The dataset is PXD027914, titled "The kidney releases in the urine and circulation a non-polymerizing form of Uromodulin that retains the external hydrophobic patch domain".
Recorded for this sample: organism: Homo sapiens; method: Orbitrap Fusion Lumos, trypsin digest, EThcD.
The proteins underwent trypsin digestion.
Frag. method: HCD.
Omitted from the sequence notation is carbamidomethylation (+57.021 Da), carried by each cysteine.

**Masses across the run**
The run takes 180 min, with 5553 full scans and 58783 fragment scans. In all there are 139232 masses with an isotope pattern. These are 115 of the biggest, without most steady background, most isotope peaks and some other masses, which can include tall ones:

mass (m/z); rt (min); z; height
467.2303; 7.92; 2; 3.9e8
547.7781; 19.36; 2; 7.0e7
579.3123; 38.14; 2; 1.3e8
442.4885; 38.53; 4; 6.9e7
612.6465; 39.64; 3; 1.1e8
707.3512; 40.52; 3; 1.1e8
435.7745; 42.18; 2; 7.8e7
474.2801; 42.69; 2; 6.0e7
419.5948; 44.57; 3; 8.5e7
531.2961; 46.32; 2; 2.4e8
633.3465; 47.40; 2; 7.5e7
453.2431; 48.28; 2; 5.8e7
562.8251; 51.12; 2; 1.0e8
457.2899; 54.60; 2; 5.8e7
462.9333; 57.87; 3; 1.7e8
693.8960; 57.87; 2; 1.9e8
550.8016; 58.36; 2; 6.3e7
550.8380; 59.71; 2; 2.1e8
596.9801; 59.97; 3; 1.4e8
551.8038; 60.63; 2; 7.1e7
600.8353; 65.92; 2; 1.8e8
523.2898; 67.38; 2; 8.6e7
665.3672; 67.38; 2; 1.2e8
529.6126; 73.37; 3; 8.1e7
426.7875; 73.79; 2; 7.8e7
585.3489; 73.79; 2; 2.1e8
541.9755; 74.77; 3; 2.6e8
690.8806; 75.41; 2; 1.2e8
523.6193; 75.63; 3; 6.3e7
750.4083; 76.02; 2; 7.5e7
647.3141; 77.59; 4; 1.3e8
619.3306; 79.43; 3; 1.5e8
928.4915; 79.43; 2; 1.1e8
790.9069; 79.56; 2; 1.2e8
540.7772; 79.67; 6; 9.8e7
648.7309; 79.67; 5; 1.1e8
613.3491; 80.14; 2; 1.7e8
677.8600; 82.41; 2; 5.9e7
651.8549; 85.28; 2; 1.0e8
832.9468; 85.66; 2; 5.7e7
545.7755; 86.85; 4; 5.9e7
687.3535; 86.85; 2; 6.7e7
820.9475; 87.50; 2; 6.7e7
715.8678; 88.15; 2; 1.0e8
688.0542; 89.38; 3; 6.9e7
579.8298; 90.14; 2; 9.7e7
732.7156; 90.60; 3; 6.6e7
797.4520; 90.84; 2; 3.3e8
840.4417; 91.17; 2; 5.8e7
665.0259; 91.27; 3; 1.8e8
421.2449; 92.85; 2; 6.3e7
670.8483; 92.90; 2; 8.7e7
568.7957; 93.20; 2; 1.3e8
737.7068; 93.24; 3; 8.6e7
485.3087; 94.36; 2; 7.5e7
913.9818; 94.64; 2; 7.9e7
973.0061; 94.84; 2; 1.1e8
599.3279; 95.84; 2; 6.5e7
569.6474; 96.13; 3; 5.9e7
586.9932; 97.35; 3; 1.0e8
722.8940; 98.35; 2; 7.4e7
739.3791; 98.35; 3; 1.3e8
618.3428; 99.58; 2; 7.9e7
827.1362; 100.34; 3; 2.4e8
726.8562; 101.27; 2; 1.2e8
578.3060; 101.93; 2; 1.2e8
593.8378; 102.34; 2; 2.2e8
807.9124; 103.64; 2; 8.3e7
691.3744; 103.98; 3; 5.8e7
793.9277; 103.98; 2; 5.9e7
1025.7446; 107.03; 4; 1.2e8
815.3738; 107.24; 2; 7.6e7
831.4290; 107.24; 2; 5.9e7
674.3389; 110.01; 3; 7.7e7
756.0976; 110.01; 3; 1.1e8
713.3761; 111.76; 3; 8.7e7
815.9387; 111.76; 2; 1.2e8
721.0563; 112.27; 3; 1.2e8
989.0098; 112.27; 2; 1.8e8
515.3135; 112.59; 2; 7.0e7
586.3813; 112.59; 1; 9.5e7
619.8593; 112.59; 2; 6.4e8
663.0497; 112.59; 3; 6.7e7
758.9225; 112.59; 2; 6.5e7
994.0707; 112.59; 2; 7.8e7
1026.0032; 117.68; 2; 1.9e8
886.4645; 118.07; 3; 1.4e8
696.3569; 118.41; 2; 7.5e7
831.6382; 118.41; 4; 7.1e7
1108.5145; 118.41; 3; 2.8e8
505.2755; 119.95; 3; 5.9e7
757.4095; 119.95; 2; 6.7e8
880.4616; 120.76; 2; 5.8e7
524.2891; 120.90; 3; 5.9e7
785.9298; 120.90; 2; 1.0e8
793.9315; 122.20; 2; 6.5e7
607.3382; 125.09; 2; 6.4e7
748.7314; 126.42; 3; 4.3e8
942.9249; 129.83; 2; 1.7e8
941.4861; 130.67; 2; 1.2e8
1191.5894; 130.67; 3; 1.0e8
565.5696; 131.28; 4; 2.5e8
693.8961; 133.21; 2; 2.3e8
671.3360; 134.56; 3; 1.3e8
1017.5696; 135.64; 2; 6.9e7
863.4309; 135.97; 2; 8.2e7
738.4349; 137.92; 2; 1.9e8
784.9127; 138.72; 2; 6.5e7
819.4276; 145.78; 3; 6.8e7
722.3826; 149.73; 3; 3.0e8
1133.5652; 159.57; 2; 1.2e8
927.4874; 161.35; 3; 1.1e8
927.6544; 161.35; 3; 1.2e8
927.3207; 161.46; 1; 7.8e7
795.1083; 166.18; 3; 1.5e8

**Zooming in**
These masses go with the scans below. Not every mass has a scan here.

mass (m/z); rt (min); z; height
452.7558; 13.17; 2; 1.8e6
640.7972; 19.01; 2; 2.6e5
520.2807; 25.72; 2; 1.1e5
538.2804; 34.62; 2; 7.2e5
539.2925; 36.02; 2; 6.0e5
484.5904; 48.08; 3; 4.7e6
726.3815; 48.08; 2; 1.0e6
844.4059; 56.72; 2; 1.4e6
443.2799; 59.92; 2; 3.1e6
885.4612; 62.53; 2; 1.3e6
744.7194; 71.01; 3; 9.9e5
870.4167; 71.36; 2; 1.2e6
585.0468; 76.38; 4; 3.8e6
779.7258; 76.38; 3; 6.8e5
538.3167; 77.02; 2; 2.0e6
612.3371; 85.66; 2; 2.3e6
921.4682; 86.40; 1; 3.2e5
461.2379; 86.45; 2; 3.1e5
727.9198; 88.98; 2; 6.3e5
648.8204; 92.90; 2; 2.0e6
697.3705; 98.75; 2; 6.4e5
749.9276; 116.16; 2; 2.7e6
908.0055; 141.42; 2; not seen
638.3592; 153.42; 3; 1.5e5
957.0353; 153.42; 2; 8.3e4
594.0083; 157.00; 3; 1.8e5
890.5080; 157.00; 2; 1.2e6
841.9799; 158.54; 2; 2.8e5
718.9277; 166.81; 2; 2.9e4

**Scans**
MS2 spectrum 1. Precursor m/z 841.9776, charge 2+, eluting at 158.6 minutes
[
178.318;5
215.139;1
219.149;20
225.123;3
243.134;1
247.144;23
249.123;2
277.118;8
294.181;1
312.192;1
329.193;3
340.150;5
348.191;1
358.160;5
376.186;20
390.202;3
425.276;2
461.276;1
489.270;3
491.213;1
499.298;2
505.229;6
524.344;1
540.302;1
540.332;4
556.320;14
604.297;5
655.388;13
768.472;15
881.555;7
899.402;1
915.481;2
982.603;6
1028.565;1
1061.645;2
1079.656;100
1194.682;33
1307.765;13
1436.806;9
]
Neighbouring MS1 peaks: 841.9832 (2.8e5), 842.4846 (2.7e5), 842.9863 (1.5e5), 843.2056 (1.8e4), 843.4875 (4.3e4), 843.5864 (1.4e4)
Likeliest peptide: VFELDPTLLVGGLGPR [very strong]
Peak annotations: 215.14 int(TL), 219.15 a2, 225.12 int(EL-H2O), 243.13 int(EL), 247.14 b2, 249.12 int(FE-CO), 277.12 int(FE), 294.18 int(PTL-H2O), 312.19 int(PTL), 329.19 y3, 340.15 int(ELD-H2O), 348.19 a3, 358.16 int(ELD), 376.19 b3, 390.20 int(FEL), 425.28 int(PTLL), 461.28 a4, 489.27 b4, 499.30 y5, 505.23 int(FELD), 524.34 int(PTLLV), 540.33 y11^2+, 556.32 y6, 604.30 b5, 655.39 y7, 768.47 y8, 881.56 y9, 915.48 b8, 982.60 y10, 1028.57 b9, 1061.65 y11-H2O, 1079.66 y11, 1194.68 y12, 1307.77 y13, 1436.81 y14

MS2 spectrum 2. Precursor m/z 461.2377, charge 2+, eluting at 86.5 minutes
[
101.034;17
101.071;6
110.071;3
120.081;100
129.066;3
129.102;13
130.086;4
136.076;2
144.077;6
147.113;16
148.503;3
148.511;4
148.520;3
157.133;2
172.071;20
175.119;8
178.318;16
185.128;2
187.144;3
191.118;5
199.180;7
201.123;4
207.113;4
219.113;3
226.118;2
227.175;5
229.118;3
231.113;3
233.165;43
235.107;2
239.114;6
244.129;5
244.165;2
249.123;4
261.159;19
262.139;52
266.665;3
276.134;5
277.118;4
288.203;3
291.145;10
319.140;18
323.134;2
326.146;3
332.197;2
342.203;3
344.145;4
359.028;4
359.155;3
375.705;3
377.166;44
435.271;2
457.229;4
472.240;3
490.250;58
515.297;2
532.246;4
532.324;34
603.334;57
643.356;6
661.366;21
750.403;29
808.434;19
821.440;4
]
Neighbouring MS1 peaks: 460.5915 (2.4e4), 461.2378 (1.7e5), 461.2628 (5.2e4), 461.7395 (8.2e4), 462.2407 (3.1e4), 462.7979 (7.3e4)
Likeliest peptide: [Carbamyl]-GAFLIDDK [strong]
Peak annotations: 101.03 b1, 120.08 imm. F, 129.10 y1-H2O, 130.09 y1-NH3, 144.08 a2, 147.11 y1, 172.07 b2, 191.12 int(AF-CO), 199.18 int(LI-CO), 201.12 int(ID-CO), 219.11 int(AF), 227.18 int(LI), 229.12 int(ID), 233.17 int(FL-CO), 244.13 y2-H2O, 261.16 int(FL), 262.14 y2, 291.15 a3, 319.14 b3, 332.20 int(AFL), 342.20 int(LID), 344.15 int(IDD), 359.16 y3-H2O, 375.71 y6^2+, 377.17 y3, 457.23 int(LIDD), 472.24 y4-H2O, 490.25 y4, 603.33 y5, 750.40 y6, 821.44 y7

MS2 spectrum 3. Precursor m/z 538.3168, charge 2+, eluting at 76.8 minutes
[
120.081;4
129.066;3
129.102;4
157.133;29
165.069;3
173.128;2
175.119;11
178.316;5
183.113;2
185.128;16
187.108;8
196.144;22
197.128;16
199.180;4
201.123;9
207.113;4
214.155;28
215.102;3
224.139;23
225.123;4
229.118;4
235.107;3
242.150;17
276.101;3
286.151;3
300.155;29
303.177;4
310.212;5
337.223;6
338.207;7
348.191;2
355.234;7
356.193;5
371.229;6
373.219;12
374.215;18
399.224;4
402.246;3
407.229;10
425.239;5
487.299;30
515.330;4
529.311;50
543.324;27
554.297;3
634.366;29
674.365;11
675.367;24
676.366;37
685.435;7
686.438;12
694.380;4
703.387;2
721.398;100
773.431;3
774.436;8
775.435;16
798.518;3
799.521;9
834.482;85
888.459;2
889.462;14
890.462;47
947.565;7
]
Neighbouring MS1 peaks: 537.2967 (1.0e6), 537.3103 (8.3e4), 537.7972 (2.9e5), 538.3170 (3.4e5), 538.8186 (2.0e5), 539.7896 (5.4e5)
Likeliest peptide: QLISFIAQR [very strong]
Peak annotations: 120.08 imm. F, 173.13 int(IS-CO), 175.12 y1, 183.11 int(IS-H2O), 201.12 int(IS), 207.11 int(SF-CO), 214.16 a2, 224.14 b2-H2O, 225.12 b2-NH3, 235.11 int(SF), 242.15 b2, 286.15 y2-NH3, 303.18 y2, 337.22 b3-H2O, 338.21 b3-NH3, 348.19 int(ISF), 355.23 b3, 374.22 y3, 425.24 b4-NH3, 487.30 y4, 529.31 precursor-H2O^2+, 634.37 y5, 703.39 y6-H2O, 721.40 y6, 834.48 y7, 947.57 y8
Likely interfering peptide: ALDVMGLPTR (2+), giving 185.13 b2, 300.16 b3, 373.22 y3, 399.22 b4, 543.32 y5, 674.37 y6, 773.43 y7, 888.46 y8

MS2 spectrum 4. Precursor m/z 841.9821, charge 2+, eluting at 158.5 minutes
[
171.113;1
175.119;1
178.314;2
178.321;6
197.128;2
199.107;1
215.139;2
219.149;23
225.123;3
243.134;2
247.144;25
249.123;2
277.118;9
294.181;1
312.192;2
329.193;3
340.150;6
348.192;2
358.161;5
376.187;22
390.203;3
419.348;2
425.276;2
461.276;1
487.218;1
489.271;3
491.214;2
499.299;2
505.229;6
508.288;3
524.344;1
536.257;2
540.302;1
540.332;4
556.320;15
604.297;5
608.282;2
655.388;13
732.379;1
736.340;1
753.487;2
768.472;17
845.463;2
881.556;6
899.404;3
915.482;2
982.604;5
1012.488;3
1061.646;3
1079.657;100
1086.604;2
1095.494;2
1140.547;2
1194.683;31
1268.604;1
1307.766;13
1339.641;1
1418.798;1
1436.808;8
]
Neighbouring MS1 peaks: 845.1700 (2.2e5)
The same precursor as scan 1 and at about the same time. Shared peaks include that scan's y8, y9, y10, y11, y11^2+, y12, y13 and y14.
Likeliest peptide: VFELDPTLLVGGLGPR [very strong]
Peak annotations: 171.11 int(GL), 175.12 y1, 197.13 int(TL-H2O), 199.11 int(PT), 215.14 int(TL), 219.15 a2, 225.12 int(EL-H2O), 243.13 int(EL), 247.14 b2, 249.12 int(FE-CO), 277.12 int(FE), 294.18 int(PTL-H2O), 312.19 int(PTL), 329.19 y3, 340.15 int(ELD-H2O), 348.19 a3, 358.16 int(ELD), 376.19 b3, 390.20 int(FEL), 425.28 int(PTLL), 461.28 a4, 489.27 b4, 499.30 y5, 505.23 int(FELD), 524.34 int(PTLLV), 540.33 y11^2+, 556.32 y6, 604.30 b5, 655.39 y7, 768.47 y8, 881.56 y9, 915.48 b8, 982.60 y10, 1061.65 y11-H2O, 1079.66 y11, 1194.68 y12, 1307.77 y13, 1418.80 y14-H2O, 1436.81 y14

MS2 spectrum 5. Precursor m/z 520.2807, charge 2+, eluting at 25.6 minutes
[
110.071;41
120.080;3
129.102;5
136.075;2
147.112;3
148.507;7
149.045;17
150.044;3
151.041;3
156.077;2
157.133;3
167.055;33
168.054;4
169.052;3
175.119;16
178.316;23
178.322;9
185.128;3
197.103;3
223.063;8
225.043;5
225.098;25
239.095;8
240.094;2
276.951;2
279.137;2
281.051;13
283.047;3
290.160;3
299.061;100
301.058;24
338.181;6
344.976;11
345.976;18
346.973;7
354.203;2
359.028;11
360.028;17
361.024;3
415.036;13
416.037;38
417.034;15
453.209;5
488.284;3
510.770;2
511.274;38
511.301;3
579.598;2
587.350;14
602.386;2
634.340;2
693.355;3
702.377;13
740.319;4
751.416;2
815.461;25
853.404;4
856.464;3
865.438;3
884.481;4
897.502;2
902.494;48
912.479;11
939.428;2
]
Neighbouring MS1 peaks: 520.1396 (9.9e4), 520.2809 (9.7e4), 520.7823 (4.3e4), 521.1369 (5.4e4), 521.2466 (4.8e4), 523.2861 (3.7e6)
Likeliest peptide: HSIDVVVDR [very strong]
Peak annotations: 110.07 imm. H, 175.12 y1, 197.10 a2, 225.10 b2, 338.18 b3, 453.21 b4, 488.28 y4, 511.27 precursor-H2O^2+, 587.35 y5, 702.38 y6, 815.46 y7, 865.44 b8, 884.48 y8-H2O, 902.49 y8

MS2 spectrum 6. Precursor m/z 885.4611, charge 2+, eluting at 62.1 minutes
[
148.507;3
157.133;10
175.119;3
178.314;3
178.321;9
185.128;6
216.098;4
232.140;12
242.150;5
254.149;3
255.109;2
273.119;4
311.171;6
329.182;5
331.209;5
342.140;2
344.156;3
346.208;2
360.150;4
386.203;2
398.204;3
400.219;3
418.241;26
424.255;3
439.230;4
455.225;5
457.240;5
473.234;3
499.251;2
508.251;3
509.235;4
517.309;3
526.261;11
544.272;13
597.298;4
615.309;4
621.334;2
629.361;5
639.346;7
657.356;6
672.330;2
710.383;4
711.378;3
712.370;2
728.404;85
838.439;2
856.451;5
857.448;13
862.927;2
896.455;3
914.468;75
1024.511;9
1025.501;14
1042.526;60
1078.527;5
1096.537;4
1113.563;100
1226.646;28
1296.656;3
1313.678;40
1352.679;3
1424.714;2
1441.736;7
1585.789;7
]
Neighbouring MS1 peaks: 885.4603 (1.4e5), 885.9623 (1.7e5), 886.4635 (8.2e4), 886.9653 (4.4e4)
Likeliest peptide: AIGSQSLAQGEPNVSVGR [very strong]
Peak annotations: 157.13 a2, 175.12 y1, 185.13 b2, 216.10 int(SQ), 232.14 y2, 242.15 b3, 255.11 int(GSQ-H2O), 273.12 int(GSQ), 311.17 b4-H2O, 329.18 b4, 331.21 y3, 360.15 int(GSQS), 386.20 int(IGSQ), 398.20 int(PNVS), 400.22 int(QSLA), 418.24 y4, 439.23 b5-H2O, 457.24 b5, 517.31 y5, 526.26 b6-H2O, 544.27 b6, 629.36 a7, 639.35 b7-H2O, 657.36 b7, 710.38 b8-H2O, 712.37 y14-H2O^2+, 838.44 b9-H2O, 856.45 b9, 857.45 y8, 914.47 y9, 1024.51 b11-H2O, 1096.54 y11-NH3, 1113.56 y11, 1226.65 y12, 1296.66 y13-NH3, 1313.68 y13, 1352.68 b14, 1424.71 y14-NH3, 1441.74 y14, 1585.79 y16

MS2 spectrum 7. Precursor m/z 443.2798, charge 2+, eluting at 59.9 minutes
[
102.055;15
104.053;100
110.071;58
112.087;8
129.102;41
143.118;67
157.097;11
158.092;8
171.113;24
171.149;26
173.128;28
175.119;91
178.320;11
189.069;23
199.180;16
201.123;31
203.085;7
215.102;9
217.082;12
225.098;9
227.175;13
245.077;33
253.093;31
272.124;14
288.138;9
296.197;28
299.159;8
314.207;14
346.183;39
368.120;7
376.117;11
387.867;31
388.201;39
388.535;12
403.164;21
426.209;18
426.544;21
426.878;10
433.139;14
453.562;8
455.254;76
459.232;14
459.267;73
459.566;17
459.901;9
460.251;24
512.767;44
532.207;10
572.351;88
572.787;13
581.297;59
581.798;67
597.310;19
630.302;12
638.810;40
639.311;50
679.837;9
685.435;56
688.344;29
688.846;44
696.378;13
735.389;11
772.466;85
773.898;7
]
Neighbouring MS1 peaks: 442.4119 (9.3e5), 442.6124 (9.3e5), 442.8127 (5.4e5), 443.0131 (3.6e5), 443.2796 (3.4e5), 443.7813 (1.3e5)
Likeliest peptide: ISILLGNR [strong]
Peak annotations: 112.09 imm. R-NH3, 158.09 y1-NH3, 173.13 a2, 175.12 y1, 201.12 b2, 296.20 b3-H2O, 314.21 b3, 346.18 y3, 459.27 y4, 572.35 y5, 685.44 y6, 772.47 y7

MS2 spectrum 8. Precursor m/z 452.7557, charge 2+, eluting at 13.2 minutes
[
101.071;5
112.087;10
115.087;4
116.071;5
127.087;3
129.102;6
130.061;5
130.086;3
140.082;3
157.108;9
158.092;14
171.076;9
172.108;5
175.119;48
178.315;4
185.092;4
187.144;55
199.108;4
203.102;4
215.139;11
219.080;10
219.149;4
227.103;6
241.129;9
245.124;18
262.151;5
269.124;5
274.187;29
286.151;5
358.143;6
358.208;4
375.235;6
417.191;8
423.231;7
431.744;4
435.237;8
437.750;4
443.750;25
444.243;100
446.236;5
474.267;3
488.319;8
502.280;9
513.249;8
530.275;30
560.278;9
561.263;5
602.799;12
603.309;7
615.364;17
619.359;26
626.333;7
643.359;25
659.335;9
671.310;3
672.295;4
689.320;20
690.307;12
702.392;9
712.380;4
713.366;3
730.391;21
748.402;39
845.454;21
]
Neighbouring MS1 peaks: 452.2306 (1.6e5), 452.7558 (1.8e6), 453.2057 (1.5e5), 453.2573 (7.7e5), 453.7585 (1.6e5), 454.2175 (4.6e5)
Likeliest peptide: REMIISR [very strong]
Peak annotations: 112.09 imm. R-NH3, 157.11 y1-H2O, 158.09 y1-NH3, 175.12 y1, 245.12 y2-NH3, 262.15 y2, 269.12 b2-NH3, 286.15 b2, 358.21 y3-NH3, 375.24 y3, 417.19 b3, 443.75 precursor-H2O^2+, 444.24 precursor-NH3^2+, 488.32 y4, 502.28 a4, 513.25 b4-NH3, 530.28 b4, 615.36 a5, 619.36 y5, 626.33 b5-NH3, 643.36 b5, 702.39 a6, 712.38 b6-H2O, 713.37 b6-NH3, 730.39 b6, 748.40 y6

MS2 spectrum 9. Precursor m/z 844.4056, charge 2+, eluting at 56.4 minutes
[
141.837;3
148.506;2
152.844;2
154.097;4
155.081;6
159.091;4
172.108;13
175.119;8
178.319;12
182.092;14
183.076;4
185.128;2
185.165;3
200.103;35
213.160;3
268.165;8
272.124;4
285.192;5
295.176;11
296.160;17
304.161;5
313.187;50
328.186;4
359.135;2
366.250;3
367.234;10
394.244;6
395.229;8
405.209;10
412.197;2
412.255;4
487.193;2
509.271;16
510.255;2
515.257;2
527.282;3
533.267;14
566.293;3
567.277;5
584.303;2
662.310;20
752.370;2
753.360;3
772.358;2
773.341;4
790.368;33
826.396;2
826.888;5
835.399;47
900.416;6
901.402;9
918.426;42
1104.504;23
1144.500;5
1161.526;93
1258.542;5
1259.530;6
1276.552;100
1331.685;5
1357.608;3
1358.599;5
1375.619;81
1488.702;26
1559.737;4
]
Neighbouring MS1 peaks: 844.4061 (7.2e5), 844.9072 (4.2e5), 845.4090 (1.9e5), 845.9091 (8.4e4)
Likeliest peptide: QAIVDGWQQEQTER [very strong]
Peak annotations: 159.09 imm. W, 172.11 a2, 175.12 y1, 182.09 b2-H2O, 183.08 b2-NH3, 185.13 int(AI), 185.17 int(IV-CO), 200.10 b2, 213.16 int(IV), 272.12 int(VDG), 285.19 a3, 295.18 b3-H2O, 296.16 b3-NH3, 304.16 y2, 313.19 b3, 328.19 int(IVD), 359.14 int(DGW), 394.24 b4-H2O, 395.23 b4-NH3, 405.21 y3, 412.26 b4, 487.19 int(DGWQ), 509.27 b5-H2O, 510.26 b5-NH3, 515.26 y4-H2O, 527.28 b5, 533.27 y4, 566.29 b6-H2O, 567.28 b6-NH3, 584.30 b6, 662.31 y5, 752.37 b7-H2O, 753.36 b7-NH3, 772.36 y6-H2O, 773.34 y6-NH3, 790.37 y6, 835.40 precursor-H2O^2+, 900.42 y7-H2O, 901.40 y7-NH3, 918.43 y7, 1104.50 y8, 1144.50 y9-NH3, 1161.53 y9, 1258.54 y10-H2O, 1259.53 y10-NH3, 1276.55 y10, 1357.61 y11-H2O, 1358.60 y11-NH3, 1375.62 y11, 1488.70 y12, 1559.74 y13

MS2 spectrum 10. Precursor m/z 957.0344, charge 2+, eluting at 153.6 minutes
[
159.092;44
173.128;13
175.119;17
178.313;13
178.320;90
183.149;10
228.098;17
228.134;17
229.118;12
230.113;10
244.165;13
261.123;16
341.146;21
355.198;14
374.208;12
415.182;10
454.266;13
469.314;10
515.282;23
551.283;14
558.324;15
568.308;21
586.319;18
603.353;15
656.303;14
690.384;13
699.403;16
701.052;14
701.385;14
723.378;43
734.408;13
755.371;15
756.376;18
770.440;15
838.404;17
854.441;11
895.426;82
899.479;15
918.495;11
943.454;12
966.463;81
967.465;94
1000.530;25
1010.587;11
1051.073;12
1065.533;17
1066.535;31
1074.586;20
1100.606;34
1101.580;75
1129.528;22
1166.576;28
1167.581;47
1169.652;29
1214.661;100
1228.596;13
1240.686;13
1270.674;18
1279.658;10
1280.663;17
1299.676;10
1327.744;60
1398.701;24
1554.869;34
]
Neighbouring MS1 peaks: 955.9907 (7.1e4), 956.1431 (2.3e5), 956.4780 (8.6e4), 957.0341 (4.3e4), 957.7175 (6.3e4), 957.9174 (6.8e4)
Likeliest peptide: ASSIGGLILTTEAAIAEAPK [very strong]
Peak annotations: 228.10 b3-H2O, 228.13 int(IGG), 244.17 y2, 515.28 y5, 558.32 a7, 568.31 b7-H2O, 586.32 b7, 699.40 b8, 770.44 y8, 899.48 y9, 1000.53 y10, 1101.58 y11, 1214.66 b13, 1327.74 y13, 1554.87 y16

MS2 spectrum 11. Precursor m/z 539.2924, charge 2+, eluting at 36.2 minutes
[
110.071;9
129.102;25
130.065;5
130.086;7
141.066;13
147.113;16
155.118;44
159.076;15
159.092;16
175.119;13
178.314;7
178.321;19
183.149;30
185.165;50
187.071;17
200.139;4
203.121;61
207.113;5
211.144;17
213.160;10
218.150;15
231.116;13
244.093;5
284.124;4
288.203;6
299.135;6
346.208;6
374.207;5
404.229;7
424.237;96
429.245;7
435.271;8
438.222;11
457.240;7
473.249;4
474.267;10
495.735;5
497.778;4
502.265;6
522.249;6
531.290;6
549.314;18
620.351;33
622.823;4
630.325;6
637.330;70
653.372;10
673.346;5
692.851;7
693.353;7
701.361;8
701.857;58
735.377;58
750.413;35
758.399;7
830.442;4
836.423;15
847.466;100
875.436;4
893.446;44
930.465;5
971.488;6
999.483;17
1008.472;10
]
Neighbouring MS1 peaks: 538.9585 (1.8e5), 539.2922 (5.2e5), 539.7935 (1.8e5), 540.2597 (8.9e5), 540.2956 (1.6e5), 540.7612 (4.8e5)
Likeliest peptide: VMPLYQQAK [very strong]
Peak annotations: 129.10 y1-H2O, 130.09 y1-NH3, 147.11 y1, 200.14 y2-H2O, 203.12 a2, 218.15 y2, 231.12 b2, 346.21 y3, 374.21 int(PLY), 424.24 y7^2+, 457.24 y4-NH3, 474.27 y4, 502.27 int(PLYQ), 630.33 int(PLYQQ), 637.33 y5, 701.36 int(PLYQQA), 750.41 y6, 830.44 y7-NH3, 847.47 y7
Likely interfering peptide: ADGTDANFIR (2+), giving 175.12 y1, 187.07 b2, 244.09 b3, 288.20 y2, 435.27 y3, 549.31 y4, 620.35 y5, 735.38 y6, 836.42 y7, 893.45 y8, 1008.47 y9

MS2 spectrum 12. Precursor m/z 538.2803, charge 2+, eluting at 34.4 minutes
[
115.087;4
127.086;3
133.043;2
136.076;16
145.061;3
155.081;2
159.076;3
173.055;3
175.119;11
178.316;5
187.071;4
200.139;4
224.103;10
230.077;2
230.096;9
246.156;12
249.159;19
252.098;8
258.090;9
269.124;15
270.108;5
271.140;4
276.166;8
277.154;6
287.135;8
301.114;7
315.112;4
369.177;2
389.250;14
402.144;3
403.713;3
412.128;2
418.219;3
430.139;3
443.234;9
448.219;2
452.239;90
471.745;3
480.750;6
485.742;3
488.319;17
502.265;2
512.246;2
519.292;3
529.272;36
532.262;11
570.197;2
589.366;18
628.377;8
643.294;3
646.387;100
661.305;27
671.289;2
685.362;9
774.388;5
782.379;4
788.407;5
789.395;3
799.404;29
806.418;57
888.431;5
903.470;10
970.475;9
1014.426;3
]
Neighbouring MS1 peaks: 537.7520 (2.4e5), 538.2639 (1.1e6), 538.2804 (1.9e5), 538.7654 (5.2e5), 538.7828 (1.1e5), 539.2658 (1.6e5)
Likeliest peptide: YLNGVPADAR [very strong]
Peak annotations: 136.08 imm. Y, 175.12 y1, 246.16 y2, 249.16 a2, 271.14 int(NGV), 277.15 b2, 448.22 b4, 512.25 y5-NH3, 529.27 y5, 685.36 y7, 782.38 y8-NH3, 799.40 y8
Likely interfering peptide: ADNIENGWR (2+), giving 187.07 b2, 301.11 b3, 418.22 y3, 532.26 y4, 661.31 y5, 774.39 y6, 888.43 y7

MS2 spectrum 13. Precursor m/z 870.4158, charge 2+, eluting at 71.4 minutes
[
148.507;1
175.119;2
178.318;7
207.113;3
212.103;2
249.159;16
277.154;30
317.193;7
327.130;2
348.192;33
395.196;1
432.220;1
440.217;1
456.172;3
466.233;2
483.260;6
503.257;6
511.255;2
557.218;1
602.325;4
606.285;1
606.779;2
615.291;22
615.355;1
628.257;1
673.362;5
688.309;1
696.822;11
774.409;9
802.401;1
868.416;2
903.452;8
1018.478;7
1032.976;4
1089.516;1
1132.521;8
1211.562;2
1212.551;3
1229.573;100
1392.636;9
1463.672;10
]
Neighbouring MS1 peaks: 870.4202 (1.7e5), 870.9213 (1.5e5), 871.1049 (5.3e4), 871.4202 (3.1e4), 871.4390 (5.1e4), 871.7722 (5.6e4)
Likeliest peptide: YLAYPNDETAVADAAR [very strong]
Peak annotations: 175.12 y1, 212.10 int(PN), 249.16 a2, 277.15 b2, 317.19 y3, 327.13 int(PND), 348.19 b3, 432.22 y4, 456.17 int(PNDE), 483.26 a4, 503.26 y5, 511.26 b4, 557.22 int(PNDET), 602.33 y6, 606.29 y12-H2O^2+, 606.78 y12-NH3^2+, 615.29 y12^2+, 628.26 int(PNDETA), 673.36 y7, 688.31 y13-NH3^2+, 696.82 y13^2+, 774.41 y8, 903.45 y9, 1018.48 y10, 1132.52 y11, 1211.56 y12-H2O, 1212.55 y12-NH3, 1229.57 y12, 1392.64 y13, 1463.67 y14

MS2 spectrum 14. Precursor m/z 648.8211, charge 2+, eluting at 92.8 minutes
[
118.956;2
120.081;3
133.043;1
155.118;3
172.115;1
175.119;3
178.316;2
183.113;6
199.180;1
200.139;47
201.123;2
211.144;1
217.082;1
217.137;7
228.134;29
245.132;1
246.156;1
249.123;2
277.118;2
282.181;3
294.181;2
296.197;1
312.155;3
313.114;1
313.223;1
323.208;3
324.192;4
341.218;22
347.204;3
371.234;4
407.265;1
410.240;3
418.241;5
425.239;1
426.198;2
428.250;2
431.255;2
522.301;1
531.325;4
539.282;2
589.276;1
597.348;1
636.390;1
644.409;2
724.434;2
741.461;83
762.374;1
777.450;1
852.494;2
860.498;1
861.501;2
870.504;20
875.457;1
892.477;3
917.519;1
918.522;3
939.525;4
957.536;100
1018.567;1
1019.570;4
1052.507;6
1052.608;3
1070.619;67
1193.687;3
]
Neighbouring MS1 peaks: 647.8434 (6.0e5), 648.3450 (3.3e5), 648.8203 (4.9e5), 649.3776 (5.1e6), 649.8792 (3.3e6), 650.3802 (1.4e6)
Likeliest peptide: MLCDEGALIFK [moderate] / MLCDEGALLFK [very weak]
These differ only by I and L, which have the same mass.
Peak annotations, taking the likeliest candidate: 120.08 imm. F, 133.04 imm. C(cam), 217.14 a2, 245.13 b2, 294.18 y2, 296.20 y5^2+, 407.27 y3, 777.45 y7, 875.46 y8-NH3, 892.48 y8, 1052.51 y9
Likely interfering peptide: NLLSEPLLATAR (2+), giving 175.12 y1, 228.13 b2, 246.16 y2, 341.22 b3, 347.20 y3, 418.24 y4, 428.25 b4, 531.33 y5, 644.41 y6, 741.46 y7, 870.50 y8, 957.54 y9, 1070.62 y10

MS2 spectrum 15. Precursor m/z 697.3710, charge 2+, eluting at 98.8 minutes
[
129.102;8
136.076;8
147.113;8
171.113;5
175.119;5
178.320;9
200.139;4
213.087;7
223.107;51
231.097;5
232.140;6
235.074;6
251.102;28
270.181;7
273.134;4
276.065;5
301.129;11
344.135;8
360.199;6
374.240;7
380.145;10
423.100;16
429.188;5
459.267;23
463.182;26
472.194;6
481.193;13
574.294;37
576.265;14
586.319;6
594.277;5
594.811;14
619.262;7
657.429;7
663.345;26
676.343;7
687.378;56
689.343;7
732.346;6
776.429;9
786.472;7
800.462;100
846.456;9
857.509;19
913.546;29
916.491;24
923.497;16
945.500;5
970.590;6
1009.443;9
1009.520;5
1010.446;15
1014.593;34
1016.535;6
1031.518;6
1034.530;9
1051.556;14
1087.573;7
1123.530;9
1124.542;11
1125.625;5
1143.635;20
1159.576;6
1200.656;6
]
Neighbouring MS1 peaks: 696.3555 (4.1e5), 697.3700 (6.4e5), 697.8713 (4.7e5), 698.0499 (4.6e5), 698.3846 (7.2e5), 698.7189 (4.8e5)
Likeliest peptide: SYETILLDVQGR [very strong]
Peak annotations: 136.08 imm. Y, 175.12 y1, 213.09 int(ET-H2O), 223.11 a2, 231.10 int(ET), 232.14 y2, 251.10 b2, 360.20 y3, 380.15 b3, 459.27 y4, 463.18 b4-H2O, 481.19 b4, 574.29 y5, 576.27 b5-H2O, 594.28 b5, 687.38 y6, 800.46 y7, 913.55 y8, 1014.59 y9, 1016.54 b9-H2O, 1034.53 b9, 1125.63 y10-H2O, 1143.64 y10

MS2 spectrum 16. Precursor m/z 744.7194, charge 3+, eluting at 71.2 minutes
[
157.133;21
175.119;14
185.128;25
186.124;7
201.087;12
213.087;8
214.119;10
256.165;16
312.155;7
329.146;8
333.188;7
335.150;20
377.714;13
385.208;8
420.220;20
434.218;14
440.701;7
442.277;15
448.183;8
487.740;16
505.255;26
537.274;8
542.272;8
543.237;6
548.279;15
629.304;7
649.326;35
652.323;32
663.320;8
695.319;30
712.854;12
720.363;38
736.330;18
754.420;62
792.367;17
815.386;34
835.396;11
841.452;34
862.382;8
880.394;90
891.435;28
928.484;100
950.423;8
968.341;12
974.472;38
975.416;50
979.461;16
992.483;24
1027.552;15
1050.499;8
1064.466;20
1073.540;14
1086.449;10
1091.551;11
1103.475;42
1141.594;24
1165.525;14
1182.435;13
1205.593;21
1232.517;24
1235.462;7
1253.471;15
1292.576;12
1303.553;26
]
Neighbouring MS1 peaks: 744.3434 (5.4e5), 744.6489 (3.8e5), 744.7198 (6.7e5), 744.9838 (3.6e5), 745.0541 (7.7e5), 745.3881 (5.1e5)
Likeliest peptide: VYAHASYVTVNVSSPNTPGLR [very strong]
Peak annotations: 175.12 y1, 377.71 y7^2+, 442.28 y4, 487.74 b9-H2O^2+, 537.27 b10-H2O^2+, 542.27 b5, 629.30 b6, 754.42 y7, 792.37 b7, 841.45 y8, 891.44 b8, 928.48 y9, 974.47 b9-H2O, 992.48 b9, 1027.55 y10, 1073.54 b10-H2O, 1091.55 b10, 1141.59 y11, 1205.59 b11
Likely interfering peptide: DGFGASGSCEVDAVCATQSGTR (3+), giving 333.19 y3, 420.22 y4, 448.18 b5, 548.28 y5, 649.33 y6, 720.36 y7, 880.39 y8, 968.34 b10, 979.46 y9, 1050.50 y10, 1165.53 y11, 1182.44 b12, 1253.47 b13

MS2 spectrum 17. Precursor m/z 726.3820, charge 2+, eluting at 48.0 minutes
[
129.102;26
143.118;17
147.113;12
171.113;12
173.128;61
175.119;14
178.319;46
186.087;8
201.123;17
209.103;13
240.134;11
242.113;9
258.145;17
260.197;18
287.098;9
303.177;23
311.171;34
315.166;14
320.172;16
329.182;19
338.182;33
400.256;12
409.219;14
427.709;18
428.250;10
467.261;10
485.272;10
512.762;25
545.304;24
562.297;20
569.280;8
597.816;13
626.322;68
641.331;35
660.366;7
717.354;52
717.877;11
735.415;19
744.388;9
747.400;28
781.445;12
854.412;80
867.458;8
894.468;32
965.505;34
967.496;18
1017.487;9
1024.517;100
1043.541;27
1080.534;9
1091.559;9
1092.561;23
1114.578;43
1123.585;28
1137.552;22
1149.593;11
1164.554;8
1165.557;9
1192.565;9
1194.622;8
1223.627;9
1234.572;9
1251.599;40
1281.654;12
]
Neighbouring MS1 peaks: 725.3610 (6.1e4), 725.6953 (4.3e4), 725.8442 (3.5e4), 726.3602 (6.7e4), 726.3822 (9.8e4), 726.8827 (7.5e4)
Likeliest peptide: GISAVGLHGDLEQR [very strong]
Peak annotations: 143.12 a2, 171.11 b2, 175.12 y1, 240.13 b3-H2O, 258.15 b3, 303.18 y2, 311.17 b4-H2O, 329.18 b4, 400.26 a5, 427.71 y7^2+, 428.25 b5, 467.26 b6-H2O, 485.27 b6, 512.76 y9^2+, 545.30 y4, 562.30 y10^2+, 597.82 y11^2+, 641.33 y12^2+, 717.35 y6, 717.88 precursor-NH3^2+, 735.42 b8, 854.41 y7, 967.50 y8, 1024.52 y9, 1123.59 y10, 1149.59 b12, 1194.62 y11, 1281.65 y12
Likely interfering peptide: SINGDAFSDEIKR (2+), giving 201.12 b2, 315.17 b3, 660.37 y5, 747.40 y6, 894.47 y7, 965.51 y8, 1080.53 y9, 1137.55 y10, 1251.60 y11

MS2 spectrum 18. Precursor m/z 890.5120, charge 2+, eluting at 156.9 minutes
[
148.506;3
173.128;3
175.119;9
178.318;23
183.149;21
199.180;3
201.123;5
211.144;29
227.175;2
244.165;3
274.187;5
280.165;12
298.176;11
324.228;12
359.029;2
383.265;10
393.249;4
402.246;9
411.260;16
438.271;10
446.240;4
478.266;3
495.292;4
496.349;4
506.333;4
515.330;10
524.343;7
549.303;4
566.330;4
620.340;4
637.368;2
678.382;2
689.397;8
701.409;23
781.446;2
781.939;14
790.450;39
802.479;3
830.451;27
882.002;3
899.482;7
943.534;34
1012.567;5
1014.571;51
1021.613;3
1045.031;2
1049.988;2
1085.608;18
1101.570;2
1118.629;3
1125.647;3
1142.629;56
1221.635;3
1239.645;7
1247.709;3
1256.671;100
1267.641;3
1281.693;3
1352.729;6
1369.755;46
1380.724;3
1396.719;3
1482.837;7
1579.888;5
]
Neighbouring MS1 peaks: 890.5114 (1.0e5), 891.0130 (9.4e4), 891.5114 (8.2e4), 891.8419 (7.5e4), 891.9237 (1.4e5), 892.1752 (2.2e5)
Likeliest peptide: LSPLLNGAALEWLQVR [very strong]
Peak annotations: 173.13 a2, 175.12 y1, 183.15 int(PL-CO), 199.18 int(LL-CO), 201.12 b2, 211.14 int(PL), 227.18 int(LL), 274.19 y2, 280.17 b3-H2O, 298.18 b3, 324.23 int(PLL), 383.27 a4, 393.25 b4-H2O, 402.25 y3, 411.26 b4, 438.27 int(PLLN), 495.29 int(PLLNG), 496.35 a5, 506.33 b5-H2O, 515.33 y4, 524.34 b5, 566.33 int(PLLNGA), 678.38 b7-NH3, 701.41 y5, 781.45 y14-H2O^2+, 781.94 y14-NH3^2+, 790.45 y14^2+, 830.45 y6, 882.00 precursor-NH3^2+, 943.53 y7, 1014.57 y8, 1085.61 y9, 1142.63 y10, 1239.65 y11-NH3, 1256.67 y11, 1352.73 y12-NH3, 1369.76 y12, 1482.84 y13, 1579.89 y14

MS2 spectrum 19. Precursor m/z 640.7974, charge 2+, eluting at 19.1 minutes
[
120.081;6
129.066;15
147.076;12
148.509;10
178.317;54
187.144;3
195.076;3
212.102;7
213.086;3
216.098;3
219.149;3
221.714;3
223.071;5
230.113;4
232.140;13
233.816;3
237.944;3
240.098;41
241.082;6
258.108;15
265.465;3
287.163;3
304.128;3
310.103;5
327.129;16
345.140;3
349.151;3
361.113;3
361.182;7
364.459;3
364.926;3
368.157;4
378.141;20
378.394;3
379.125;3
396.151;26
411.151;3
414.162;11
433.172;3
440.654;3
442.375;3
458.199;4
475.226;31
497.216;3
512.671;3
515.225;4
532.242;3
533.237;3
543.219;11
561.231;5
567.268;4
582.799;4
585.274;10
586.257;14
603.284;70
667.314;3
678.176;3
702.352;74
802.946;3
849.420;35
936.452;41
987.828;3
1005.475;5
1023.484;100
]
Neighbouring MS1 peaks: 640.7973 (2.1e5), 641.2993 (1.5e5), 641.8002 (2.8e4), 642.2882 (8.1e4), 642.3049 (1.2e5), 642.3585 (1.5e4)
Likeliest peptide: EQSSFVQNEGR [very strong]
Peak annotations: 120.08 imm. F, 216.10 int(QS), 230.11 a2, 232.14 y2, 240.10 b2-H2O, 241.08 b2-NH3, 258.11 b2, 327.13 b3-H2O, 345.14 b3, 361.18 y3, 414.16 b4-H2O, 458.20 y4-NH3, 475.23 y4, 561.23 b5-H2O, 567.27 y10-H2O^2+, 585.27 y5-H2O, 586.26 y5-NH3, 603.28 y5, 702.35 y6, 849.42 y7, 936.45 y8, 1005.48 y9-H2O, 1023.48 y9

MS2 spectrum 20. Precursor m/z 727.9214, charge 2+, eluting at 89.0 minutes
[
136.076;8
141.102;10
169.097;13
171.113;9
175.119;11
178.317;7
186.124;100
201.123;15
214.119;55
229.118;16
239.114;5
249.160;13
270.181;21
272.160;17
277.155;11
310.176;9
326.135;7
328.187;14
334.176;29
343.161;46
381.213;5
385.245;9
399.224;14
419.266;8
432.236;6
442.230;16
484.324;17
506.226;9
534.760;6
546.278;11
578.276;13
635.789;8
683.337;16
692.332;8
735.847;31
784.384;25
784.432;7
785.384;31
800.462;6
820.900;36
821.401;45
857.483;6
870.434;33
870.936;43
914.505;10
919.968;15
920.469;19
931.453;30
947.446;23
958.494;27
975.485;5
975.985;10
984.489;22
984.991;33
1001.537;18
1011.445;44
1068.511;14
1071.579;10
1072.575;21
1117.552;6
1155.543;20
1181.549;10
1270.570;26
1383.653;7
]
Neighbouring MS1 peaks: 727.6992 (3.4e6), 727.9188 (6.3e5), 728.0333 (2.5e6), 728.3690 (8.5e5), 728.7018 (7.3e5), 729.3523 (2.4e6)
Likeliest peptide: GVLLASGGPSSALIGR [strong]
Peak annotations: 175.12 y1, 270.18 b3, 800.46 y8, 857.48 y9, 914.51 y10, 1001.54 y11, 1072.58 y12
Likely interfering peptide: NVEVVAVSIDSHFTHNAWR (3+), giving 214.12 b2, 343.16 b3, 432.24 y3, 442.23 b4, 546.28 y4, 683.34 y5, 784.38 y6, 931.45 y7, 1068.51 y8, 1155.54 y9, 1270.57 y10, 1383.65 y11

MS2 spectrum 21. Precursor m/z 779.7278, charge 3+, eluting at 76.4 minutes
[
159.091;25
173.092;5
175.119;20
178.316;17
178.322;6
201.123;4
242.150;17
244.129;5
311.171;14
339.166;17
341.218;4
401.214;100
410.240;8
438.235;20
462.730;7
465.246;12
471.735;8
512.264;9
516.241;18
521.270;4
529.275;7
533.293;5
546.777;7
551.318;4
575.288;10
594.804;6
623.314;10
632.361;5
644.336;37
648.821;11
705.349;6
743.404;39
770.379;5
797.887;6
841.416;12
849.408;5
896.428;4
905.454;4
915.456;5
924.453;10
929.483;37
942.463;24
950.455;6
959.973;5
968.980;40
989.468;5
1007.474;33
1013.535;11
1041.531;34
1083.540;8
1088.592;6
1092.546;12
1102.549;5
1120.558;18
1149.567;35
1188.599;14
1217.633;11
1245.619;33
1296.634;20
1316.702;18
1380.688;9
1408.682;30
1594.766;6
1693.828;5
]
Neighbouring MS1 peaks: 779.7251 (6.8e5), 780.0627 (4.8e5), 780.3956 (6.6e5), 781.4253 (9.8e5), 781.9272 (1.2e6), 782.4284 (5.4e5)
Likeliest peptide: TAAERPSGATVFGYWVKDPER [very strong]
Peak annotations: 159.09 imm. W, 173.09 b2, 175.12 y1, 201.12 int(TV), 244.13 b3, 401.21 y3, 462.73 b10-H2O^2+, 465.25 y7^2+, 471.74 b10^2+, 512.26 b11-H2O^2+, 516.24 y4, 521.27 b11^2+, 529.28 b5, 546.78 y8^2+, 575.29 y9^2+, 594.80 b12^2+, 623.31 b13^2+, 644.34 y5, 648.82 y10^2+, 743.40 y6, 770.38 b8, 797.89 b15^2+, 841.42 b9, 924.45 b10-H2O, 929.48 y7, 942.46 b10, 959.97 b18-H2O^2+, 968.98 b18^2+, 1013.54 a11, 1041.53 b11, 1092.55 y8, 1149.57 y9, 1188.60 b12, 1217.63 a13, 1245.62 b13, 1296.63 y10, 1380.69 a14, 1408.68 b14, 1594.77 b15, 1693.83 b16

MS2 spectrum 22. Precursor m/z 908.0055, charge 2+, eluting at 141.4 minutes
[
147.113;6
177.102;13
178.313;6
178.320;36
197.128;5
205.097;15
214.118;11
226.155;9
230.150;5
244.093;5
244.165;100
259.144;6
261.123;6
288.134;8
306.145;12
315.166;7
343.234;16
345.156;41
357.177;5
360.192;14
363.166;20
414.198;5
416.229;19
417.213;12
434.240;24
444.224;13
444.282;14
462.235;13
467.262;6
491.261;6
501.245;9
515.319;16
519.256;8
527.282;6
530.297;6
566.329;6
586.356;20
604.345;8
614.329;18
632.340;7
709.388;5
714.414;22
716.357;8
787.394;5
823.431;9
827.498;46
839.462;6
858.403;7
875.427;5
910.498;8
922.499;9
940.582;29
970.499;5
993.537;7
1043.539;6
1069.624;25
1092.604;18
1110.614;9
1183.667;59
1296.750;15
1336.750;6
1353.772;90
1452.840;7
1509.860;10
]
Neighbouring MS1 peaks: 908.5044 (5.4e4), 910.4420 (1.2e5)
Likeliest peptide: unassigned

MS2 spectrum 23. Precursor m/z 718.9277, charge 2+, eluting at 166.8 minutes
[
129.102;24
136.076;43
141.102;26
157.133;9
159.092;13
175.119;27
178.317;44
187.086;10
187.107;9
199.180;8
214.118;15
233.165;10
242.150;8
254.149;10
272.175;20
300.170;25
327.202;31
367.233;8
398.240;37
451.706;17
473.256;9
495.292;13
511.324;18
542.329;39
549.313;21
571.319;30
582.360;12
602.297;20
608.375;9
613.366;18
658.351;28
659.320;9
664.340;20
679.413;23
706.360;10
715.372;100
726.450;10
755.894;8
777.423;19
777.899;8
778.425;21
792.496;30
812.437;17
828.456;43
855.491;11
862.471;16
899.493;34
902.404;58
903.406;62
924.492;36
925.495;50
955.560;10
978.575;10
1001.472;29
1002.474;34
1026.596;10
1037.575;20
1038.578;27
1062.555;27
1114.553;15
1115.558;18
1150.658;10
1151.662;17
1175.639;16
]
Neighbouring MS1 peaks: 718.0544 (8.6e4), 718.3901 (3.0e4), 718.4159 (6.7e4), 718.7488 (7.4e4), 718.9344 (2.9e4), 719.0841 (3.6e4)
Likeliest peptide: [Carbamyl]-VALALAELAPANLK [weak]
Peak annotations: 129.10 y1-H2O, 214.12 b2, 327.20 b3, 398.24 b4, 511.32 b5, 542.33 y5, 582.36 b6, 613.37 y6, 726.45 y7, 855.49 y8

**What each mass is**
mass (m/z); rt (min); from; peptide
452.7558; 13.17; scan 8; REMIISR
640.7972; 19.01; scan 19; EQSSFVQNEGR
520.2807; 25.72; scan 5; HSIDVVVDR
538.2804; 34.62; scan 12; YLNGVPADAR
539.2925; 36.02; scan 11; VMPLYQQAK
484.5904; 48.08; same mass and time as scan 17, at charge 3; GISAVGLHGDLEQR
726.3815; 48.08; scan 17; GISAVGLHGDLEQR
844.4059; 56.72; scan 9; QAIVDGWQQEQTER
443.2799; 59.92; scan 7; ISILLGNR
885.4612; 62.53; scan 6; AIGSQSLAQGEPNVSVGR
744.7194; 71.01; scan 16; VYAHASYVTVNVSSPNTPGLR
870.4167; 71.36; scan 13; YLAYPNDETAVADAAR
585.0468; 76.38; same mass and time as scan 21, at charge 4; TAAERPSGATVFGYWVKDPER
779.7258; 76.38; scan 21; TAAERPSGATVFGYWVKDPER
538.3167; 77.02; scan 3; QLISFIAQR
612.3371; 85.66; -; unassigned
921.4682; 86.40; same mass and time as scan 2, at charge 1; [Carbamyl]-GAFLIDDK
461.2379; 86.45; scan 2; [Carbamyl]-GAFLIDDK
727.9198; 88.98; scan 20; GVLLASGGPSSALIGR
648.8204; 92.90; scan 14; MLCDEGALIFK (I or L uncertain)
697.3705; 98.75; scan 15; SYETILLDVQGR
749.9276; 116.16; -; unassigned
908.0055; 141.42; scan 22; unassigned
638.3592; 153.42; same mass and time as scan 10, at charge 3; ASSIGGLILTTEAAIAEAPK
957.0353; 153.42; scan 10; ASSIGGLILTTEAAIAEAPK
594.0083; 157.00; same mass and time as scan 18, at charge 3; LSPLLNGAALEWLQVR
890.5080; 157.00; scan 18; LSPLLNGAALEWLQVR
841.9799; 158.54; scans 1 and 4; VFELDPTLLVGGLGPR
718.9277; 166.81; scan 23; [Carbamyl]-VALALAELAPANLK (only a guess)